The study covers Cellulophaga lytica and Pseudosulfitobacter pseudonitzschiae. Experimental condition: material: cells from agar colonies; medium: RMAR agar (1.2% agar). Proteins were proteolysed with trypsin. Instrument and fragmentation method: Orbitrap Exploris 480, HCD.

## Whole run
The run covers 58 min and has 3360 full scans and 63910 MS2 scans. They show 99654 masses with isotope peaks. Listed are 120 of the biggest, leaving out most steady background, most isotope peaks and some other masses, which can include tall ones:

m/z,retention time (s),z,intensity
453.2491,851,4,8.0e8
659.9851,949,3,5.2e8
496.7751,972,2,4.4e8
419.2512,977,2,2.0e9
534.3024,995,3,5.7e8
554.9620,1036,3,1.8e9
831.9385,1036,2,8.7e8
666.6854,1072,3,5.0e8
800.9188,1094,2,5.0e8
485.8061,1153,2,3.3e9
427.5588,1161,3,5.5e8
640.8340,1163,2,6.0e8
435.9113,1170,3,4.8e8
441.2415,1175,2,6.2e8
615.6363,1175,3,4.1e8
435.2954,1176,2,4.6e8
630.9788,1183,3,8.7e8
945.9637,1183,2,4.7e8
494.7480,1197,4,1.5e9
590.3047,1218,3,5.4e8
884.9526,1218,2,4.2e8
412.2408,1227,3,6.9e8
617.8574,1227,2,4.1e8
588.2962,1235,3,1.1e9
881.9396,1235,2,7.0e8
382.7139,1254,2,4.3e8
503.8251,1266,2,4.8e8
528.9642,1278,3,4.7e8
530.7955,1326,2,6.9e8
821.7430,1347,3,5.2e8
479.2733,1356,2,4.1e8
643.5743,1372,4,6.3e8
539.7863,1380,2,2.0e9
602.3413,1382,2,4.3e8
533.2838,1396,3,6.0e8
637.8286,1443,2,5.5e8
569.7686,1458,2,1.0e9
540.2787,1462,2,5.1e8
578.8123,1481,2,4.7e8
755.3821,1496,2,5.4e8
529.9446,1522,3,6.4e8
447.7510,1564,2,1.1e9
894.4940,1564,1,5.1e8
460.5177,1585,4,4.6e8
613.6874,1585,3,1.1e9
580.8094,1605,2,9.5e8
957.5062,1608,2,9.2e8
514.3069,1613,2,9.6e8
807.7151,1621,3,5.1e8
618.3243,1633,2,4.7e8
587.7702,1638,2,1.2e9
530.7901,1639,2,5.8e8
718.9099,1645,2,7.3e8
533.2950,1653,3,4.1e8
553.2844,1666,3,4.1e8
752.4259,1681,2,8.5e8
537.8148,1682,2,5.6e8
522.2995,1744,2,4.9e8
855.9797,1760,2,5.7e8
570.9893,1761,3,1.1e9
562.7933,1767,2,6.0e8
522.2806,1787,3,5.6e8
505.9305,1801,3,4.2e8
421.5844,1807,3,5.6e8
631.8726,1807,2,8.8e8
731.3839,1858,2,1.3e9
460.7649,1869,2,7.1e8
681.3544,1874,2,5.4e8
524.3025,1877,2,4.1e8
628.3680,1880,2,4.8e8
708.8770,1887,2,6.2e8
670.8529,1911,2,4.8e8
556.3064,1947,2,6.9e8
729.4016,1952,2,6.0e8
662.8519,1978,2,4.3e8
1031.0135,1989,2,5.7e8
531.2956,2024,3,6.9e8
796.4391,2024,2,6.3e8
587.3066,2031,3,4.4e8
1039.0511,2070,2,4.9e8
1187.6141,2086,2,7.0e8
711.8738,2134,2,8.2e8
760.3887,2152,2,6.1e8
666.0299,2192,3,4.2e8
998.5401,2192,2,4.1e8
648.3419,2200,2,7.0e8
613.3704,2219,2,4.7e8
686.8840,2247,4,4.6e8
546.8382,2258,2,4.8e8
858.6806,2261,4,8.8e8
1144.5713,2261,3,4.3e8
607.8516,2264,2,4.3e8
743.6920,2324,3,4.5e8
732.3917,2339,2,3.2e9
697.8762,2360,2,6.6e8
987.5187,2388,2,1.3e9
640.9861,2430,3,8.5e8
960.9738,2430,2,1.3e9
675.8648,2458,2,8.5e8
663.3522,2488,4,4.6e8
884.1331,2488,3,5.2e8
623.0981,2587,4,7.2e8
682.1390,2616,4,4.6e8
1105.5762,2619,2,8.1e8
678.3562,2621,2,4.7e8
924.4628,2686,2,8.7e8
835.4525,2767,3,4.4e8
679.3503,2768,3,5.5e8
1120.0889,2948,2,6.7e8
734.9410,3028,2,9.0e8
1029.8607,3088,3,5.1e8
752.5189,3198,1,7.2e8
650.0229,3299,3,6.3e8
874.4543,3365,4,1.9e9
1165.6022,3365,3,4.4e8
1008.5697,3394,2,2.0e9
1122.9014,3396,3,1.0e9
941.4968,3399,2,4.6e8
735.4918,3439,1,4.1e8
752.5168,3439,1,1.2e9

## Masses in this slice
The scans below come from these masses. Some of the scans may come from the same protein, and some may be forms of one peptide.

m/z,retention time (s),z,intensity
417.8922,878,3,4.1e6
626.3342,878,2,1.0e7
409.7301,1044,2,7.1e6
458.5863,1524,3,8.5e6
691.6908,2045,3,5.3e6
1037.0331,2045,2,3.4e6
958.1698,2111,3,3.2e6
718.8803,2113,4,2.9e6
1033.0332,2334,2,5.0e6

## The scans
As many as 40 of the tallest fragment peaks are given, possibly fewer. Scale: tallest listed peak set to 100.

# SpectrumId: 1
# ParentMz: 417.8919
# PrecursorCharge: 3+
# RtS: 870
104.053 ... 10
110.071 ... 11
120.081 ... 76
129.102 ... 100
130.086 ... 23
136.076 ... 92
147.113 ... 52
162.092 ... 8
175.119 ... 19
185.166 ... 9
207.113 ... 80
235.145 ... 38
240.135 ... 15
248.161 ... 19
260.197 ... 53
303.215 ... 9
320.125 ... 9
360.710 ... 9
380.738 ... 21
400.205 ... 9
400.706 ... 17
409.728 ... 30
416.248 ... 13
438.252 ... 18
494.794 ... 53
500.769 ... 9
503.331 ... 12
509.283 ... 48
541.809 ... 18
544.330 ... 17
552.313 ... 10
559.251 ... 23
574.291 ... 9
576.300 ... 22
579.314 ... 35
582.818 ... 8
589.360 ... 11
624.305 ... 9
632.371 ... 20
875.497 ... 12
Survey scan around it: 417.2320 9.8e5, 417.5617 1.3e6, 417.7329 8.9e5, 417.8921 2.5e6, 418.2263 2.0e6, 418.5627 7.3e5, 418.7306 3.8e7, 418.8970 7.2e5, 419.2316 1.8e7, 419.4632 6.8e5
Candidates, best first:
* SFGENKELVTK | 99%
Protein: beta-N-acetylhexosaminidase (Celly_0240, F0RH37)
Peak labels: y1-H2O (129.102); a2 (207.113); Imm-F (120.081); y1 (147.113); y9++ (509.283); y1-NH3 (130.086); y2 (248.161); y7++ (416.248); y5 (589.360); y9-NH3++ (500.769); y10++ (582.818)

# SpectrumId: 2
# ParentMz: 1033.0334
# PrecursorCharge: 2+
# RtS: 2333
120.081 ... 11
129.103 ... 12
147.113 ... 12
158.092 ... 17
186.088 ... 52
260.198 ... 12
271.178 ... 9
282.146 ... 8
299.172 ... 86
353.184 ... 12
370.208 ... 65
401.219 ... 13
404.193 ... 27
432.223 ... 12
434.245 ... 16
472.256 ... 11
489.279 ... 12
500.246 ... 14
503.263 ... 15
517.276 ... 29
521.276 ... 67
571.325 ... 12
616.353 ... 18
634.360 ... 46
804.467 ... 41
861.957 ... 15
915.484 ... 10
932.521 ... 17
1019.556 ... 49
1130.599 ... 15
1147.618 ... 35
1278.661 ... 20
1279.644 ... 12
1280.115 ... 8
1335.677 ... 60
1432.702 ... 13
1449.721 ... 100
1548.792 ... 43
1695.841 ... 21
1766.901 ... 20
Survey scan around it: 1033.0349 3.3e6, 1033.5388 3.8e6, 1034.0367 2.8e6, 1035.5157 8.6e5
Candidates, best first:
* NAIAFVNGMQSQGIISC[+71.0371]LK | 90%
Protein: beta-N-acetylhexosaminidase (Celly_0240, F0RH37)
Peak labels: y13 (1449.721); b3 (299.172); y4 (521.276); b4 (370.208); y12 (1335.677); b2 (186.088); y9 (1019.556); y5 (634.360); y14 (1548.792); y7 (804.467); y10 (1147.618); b5 (517.276); y11 (1278.661); y16 (1766.901); b6 (616.353); a2 (158.092); y8 (932.521); y3 (434.245); y10-NH3 (1130.599); y4-H2O (503.263); b5-NH3 (500.246); y13-NH3 (1432.702); b4-NH3 (353.184); y1 (147.113); int. AFVN (432.223); y1-H2O (129.103); y2 (260.198); Imm-F (120.081); a3 (271.178); b3-NH3 (282.146)

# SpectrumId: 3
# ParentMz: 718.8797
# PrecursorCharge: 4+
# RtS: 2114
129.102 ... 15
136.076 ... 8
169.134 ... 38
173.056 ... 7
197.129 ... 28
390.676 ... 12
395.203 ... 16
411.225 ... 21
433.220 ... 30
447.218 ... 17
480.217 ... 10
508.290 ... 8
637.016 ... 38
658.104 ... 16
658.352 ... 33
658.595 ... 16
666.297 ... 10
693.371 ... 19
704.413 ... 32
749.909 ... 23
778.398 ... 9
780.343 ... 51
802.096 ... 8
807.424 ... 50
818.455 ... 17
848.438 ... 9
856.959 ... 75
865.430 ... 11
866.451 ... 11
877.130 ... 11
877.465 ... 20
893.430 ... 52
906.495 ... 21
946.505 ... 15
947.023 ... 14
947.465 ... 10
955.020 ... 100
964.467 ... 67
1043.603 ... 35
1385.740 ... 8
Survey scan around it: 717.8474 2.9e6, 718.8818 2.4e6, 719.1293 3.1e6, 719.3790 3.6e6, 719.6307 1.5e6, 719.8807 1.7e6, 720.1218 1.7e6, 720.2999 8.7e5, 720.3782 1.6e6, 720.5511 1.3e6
Candidates, best first:
* DAGVHWNLAPVVDINNNPKNPVIGYR | 99%
Protein: beta-N-acetylhexosaminidase (Celly_0240, F0RH37)
Peak labels: y17++ (955.020); y15++ (856.959); b9 (964.467); b8 (893.430); b7 (780.343); y14++ (807.424); y17+++ (637.016); int. PV-CO (169.134); y9 (1043.603); y23++++ 13C (658.352); y6 (704.413); int. PV (197.129); y13++ (749.909); y16++ (906.495); int. PVVD (411.225); y23+++ 13C (877.465); y12++ (693.371); y7 (818.455); b8++ (447.218); y23++++ (658.104); y3 (395.203); y17-NH3++ (946.505); b7++ (390.676); y23+++ (877.130); a8 (865.430); b6 (666.297); b5 (480.217); y15-NH3++ (848.438); Imm-Y (136.076); y4 (508.290); y12 (1385.740)

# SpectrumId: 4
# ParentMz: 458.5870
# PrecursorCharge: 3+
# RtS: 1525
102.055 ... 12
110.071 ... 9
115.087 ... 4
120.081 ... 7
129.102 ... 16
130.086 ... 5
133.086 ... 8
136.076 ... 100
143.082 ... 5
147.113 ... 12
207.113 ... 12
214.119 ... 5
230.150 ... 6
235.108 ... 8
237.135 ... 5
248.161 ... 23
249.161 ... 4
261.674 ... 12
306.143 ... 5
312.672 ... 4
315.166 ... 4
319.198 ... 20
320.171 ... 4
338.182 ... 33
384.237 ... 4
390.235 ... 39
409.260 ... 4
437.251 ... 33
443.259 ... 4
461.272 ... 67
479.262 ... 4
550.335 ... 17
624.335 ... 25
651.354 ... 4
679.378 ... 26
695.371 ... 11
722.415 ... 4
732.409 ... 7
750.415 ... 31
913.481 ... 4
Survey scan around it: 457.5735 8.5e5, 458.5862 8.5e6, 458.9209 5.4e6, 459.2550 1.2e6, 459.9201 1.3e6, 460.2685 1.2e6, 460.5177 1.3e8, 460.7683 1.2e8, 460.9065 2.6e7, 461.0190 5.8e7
Candidates, best first:
* SLHVIEAYAAATK | 99%
Protein: beta-N-acetylhexosaminidase (Celly_0240, F0RH37)
Peak labels: Imm-Y (136.076); y5 (461.272); y4 (390.235); b3 (338.182); b4 (437.251); b7 (750.415); b6 (679.378); y6 (624.335); y2 (248.161); y3 (319.198); b5 (550.335); y1-H2O (129.102); Imm-E (102.055); y1 (147.113); int. AY-CO (207.113); y7 (695.371); Imm-H (110.071); int. AY (235.108); b7-H2O (732.409); y2-H2O (230.150); y1-NH3 (130.086); int. AA (143.082); int. AAA (214.119); int. AYA (306.143); int. HV (237.135); y6++ (312.672); a7 (722.415); b8 (913.481); int. AA-CO (115.087); y5-H2O (443.259); b3-H2O (320.171); int. HVIE (479.262); int. AAAT (315.166)

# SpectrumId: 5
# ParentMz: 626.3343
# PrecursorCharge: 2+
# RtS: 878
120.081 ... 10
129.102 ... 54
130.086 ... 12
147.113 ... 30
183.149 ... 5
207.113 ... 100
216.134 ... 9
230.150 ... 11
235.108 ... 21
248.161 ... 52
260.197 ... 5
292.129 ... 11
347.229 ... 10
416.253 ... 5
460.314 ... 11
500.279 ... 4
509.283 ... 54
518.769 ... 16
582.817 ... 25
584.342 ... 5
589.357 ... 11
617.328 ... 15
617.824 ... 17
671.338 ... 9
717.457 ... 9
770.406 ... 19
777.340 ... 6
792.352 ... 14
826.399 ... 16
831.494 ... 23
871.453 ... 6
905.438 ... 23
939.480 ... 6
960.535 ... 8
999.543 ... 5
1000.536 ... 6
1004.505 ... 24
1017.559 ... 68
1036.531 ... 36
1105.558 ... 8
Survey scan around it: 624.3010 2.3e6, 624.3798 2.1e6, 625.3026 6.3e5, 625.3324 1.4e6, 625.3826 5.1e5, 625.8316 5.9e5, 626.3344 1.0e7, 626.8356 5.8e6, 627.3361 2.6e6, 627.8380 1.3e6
The same neutral mass as scan 1, in a different charge state and at about the same time. Shared peaks include that scan's y1, y2, y5, y7++, y9++ and y10++.
Candidates, best first:
* SFGENKELVTK | 99%
Protein: beta-N-acetylhexosaminidase (Celly_0240, F0RH37)
Peak labels: a2 (207.113); y9 (1017.559); y9++ (509.283); y1-H2O (129.102); y2 (248.161); y1 (147.113); y10++ (582.817); b9 (1004.505); b8 (905.438); y7 (831.494); b2 (235.108); p-NH3++ (617.824); p-H2O++ (617.328); b7 (792.352); y1-NH3 (130.086); y2-H2O (230.150); y5 (589.357); y4 (460.314); b3 (292.129); y3 (347.229); Imm-F (120.081); y6 (717.457); y8 (960.535); b10 (1105.558); y9-NH3 (1000.536); y7++ (416.253); y9-H2O (999.543); y9-H2O++ (500.279)

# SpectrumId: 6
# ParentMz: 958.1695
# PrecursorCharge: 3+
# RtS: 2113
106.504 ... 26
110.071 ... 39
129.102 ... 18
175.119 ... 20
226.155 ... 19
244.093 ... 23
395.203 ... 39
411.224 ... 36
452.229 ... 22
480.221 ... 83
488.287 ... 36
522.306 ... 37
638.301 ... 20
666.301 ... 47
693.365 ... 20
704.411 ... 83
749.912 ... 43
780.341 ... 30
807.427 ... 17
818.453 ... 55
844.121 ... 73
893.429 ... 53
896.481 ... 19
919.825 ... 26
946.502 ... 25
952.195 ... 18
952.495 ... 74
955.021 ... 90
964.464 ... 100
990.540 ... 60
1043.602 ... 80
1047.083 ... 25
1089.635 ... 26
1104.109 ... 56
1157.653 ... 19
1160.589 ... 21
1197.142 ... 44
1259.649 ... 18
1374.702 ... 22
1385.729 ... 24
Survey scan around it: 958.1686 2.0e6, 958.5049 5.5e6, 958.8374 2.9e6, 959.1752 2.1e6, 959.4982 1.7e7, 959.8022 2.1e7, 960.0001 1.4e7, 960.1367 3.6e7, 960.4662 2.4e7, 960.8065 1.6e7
The same neutral mass as scan 3, at another charge and at about the same time. Shared peaks include scan 3's y6, y7, y9, y12, y12++, y13++, y14++ and y17++.
Candidates, best first:
* DAGVHWNLAPVVDINNNPKNPVIGYR | 99%
Protein: beta-N-acetylhexosaminidase (Celly_0240, F0RH37)
Peak labels: b9 (964.464); y17++ (955.021); b5 (480.221); y6 (704.411); y9 (1043.602); p-NH3+++ (952.495); y18++ (990.540); y20++ (1104.109); y7 (818.453); b8 (893.429); b6 (666.301); y21++ (1197.142); y13++ (749.912); Imm-H (110.071); y3 (395.203); y9++ (522.306); int. PVVD (411.224); b7 (780.341); y25+++ (919.825); y17-NH3++ (946.502); y19++ (1047.083); y12 (1385.729); b3 (244.093); a5 (452.229); b11 (1160.589); y12++ (693.365); y1 (175.119); a6 (638.301); y10 (1157.653); int. PK (226.155); b12 (1259.649); y14++ (807.427)

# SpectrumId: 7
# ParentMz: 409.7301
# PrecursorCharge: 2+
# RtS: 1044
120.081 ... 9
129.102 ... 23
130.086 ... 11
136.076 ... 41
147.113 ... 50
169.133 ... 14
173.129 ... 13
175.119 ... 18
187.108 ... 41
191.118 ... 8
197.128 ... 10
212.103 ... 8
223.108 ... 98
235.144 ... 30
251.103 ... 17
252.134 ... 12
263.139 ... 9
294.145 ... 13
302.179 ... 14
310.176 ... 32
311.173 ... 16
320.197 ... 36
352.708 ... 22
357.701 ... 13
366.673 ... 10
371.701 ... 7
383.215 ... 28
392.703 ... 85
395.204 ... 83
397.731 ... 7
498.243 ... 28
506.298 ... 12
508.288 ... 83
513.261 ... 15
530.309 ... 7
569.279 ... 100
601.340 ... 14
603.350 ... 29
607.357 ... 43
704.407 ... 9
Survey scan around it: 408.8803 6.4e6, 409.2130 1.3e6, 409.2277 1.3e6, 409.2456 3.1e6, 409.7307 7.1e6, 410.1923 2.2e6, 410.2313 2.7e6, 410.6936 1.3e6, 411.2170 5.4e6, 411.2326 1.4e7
Relative to scan 6, the neutral mass is about 2054.04 Da lighter. The peaks in common include that scan's y1, y3 and y6.
Candidates, best first:
* NPVIGYR | 99%
Protein: beta-N-acetylhexosaminidase (Celly_0240, F0RH37)
Peak labels: y3 (395.204); y4 (508.288); y5 (607.357); Imm-Y (136.076); y6++ (352.708); y1 (175.119); b3 (311.173); b3-NH3 (294.145); y6 (704.407); b2 (212.103)

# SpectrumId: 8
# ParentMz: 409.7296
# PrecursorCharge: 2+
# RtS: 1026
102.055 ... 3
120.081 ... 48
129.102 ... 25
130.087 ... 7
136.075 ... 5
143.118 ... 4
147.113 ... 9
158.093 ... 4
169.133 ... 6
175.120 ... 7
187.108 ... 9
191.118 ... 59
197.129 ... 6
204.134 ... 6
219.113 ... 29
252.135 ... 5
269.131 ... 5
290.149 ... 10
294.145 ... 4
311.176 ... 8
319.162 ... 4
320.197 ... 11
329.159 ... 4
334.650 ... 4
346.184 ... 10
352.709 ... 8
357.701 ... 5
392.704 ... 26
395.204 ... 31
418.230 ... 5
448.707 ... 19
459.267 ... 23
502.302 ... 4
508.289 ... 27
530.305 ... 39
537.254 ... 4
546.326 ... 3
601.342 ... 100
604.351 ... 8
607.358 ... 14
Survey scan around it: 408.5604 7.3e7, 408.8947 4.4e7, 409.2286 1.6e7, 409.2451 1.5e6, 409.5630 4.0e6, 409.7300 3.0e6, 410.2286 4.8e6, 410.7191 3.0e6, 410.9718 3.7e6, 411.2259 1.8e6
Same precursor as scan 7 and at about the same time. The peaks in common include scan 7's b3, y1, y3, y4, y5 and y6++.
Candidates, best first:
* NPVIGYR | 99%
Protein: beta-N-acetylhexosaminidase (Celly_0240, F0RH37)
Peak labels: y3 (395.204); y4 (508.289); y5 (607.358); b3 (311.176); y6++ (352.709); y1 (175.120); Imm-Y (136.075); b3-NH3 (294.145); y1-NH3 (158.093)

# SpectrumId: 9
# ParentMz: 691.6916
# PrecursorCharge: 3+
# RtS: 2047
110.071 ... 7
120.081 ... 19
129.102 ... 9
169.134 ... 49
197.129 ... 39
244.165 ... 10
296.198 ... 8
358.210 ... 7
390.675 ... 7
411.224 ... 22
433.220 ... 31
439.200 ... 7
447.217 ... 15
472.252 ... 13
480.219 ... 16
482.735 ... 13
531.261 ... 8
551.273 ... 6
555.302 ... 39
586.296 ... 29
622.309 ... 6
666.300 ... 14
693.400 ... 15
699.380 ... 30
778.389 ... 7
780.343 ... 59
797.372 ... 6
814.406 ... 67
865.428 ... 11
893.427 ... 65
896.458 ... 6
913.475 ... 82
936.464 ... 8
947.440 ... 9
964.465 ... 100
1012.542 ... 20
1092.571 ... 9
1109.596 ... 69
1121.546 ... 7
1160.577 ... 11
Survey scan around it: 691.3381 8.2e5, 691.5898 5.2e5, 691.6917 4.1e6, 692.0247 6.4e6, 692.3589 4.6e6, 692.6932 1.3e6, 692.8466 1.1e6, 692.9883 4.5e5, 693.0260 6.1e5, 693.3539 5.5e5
Against scan 6, this peptide measures about 799.43 Da lighter. Recurring here: scan 6's b5, b6, b7, b8, b9 and b11. Shifted by that mass, divided by the ion's charge: scan 6's y9 to 244.165 (y2 here), y10 to 358.210 (y3 here), y12 to 586.296 (y5 here), y17++ to 555.302 (y10++ here).
Candidates, best first:
* DAGVHWNLAPVVDINNNPK | 99%
Protein: beta-N-acetylhexosaminidase (Celly_0240, F0RH37)
Peak labels: b9 (964.465); y8 (913.475); y10 (1109.596); y7 (814.406); b8 (893.427); b7 (780.343); int. PV-CO (169.134); y10++ (555.302); int. PV (197.129); y6 (699.380); y5 (586.296); int. PVVD (411.224); y9 (1012.542); b5 (480.219); b8++ (447.217); b6 (666.300); y4 (472.252); b9++ (482.735); a8 (865.428); b11 (1160.577); y2 (244.165); y1-H2O (129.102); y10-NH3 (1092.571); b9-NH3 (947.440); a9 (936.464); b10++ (531.261); int. PVV (296.198); b7++ (390.675); y3 (358.210); Imm-H (110.071); y7-NH3 (797.372); int. HWNL (551.273)

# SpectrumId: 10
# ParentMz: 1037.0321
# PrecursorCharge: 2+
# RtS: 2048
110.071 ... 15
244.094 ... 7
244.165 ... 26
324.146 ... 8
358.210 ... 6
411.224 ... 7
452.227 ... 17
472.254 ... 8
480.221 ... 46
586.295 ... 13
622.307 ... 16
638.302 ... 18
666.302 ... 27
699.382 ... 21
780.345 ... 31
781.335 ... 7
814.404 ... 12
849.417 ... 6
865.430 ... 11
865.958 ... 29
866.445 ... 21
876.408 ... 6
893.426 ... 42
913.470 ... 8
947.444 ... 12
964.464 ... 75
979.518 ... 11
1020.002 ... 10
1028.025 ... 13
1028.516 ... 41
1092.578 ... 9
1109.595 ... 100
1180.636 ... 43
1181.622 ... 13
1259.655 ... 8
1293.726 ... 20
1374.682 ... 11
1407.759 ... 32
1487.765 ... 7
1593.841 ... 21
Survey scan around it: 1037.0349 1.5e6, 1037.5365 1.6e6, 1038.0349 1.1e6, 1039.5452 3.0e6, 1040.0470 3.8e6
Same neutral mass as scan 9, in a different charge state and at about the same time. The peaks in common include scan 9's y2, y3, y4, y5, y6, y7, y8 and y10.
Candidates, best first:
* DAGVHWNLAPVVDINNNPK | 99%
Protein: beta-N-acetylhexosaminidase (Celly_0240, F0RH37)
Peak labels: y10 (1109.595); b9 (964.464); b5 (480.221); y11 (1180.636); b8 (893.426); p-NH3++ (1028.516); y13 (1407.759); b7 (780.345); y15++ (865.958); b6 (666.302); y2 (244.165); y6 (699.382); y14 (1593.841); y12 (1293.726); a6 (638.302); a5 (452.227); Imm-H (110.071); p-H2O++ (1028.025); y5 (586.295); y7 (814.404); b9-NH3 (947.444); y18++ (979.518); a8 (865.430); b13 (1374.682); y10-NH3 (1092.578); b12 (1259.655); int. HW (324.146); y8 (913.470); y4 (472.254); b14 (1487.765); b3 (244.094); int. PVVD (411.224); b16-H2O++ (849.417); y3 (358.210); b8-NH3 (876.408)

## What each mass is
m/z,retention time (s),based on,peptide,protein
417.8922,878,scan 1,SFGENKELVTK,beta-N-acetylhexosaminidase (F0RH37)
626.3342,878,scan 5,SFGENKELVTK,beta-N-acetylhexosaminidase (F0RH37)
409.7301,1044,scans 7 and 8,NPVIGYR,beta-N-acetylhexosaminidase (F0RH37)
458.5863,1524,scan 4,SLHVIEAYAAATK,beta-N-acetylhexosaminidase (F0RH37)
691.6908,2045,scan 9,DAGVHWNLAPVVDINNNPK,beta-N-acetylhexosaminidase (F0RH37)
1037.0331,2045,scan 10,DAGVHWNLAPVVDINNNPK,beta-N-acetylhexosaminidase (F0RH37)
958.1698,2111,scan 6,DAGVHWNLAPVVDINNNPKNPVIGYR,beta-N-acetylhexosaminidase (F0RH37)
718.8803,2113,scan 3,DAGVHWNLAPVVDINNNPKNPVIGYR,beta-N-acetylhexosaminidase (F0RH37)
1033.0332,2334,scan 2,NAIAFVNGMQSQGIISC[+71.0371]LK,beta-N-acetylhexosaminidase (F0RH37)

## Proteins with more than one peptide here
- Scans 1, 2, 3, 4, 5, 6, 7, 8, 9 and 10: 6 peptides of beta-N-acetylhexosaminidase (Celly_0240, F0RH37). These scans cover residues 45-57 and 188-243 of its 574 residues.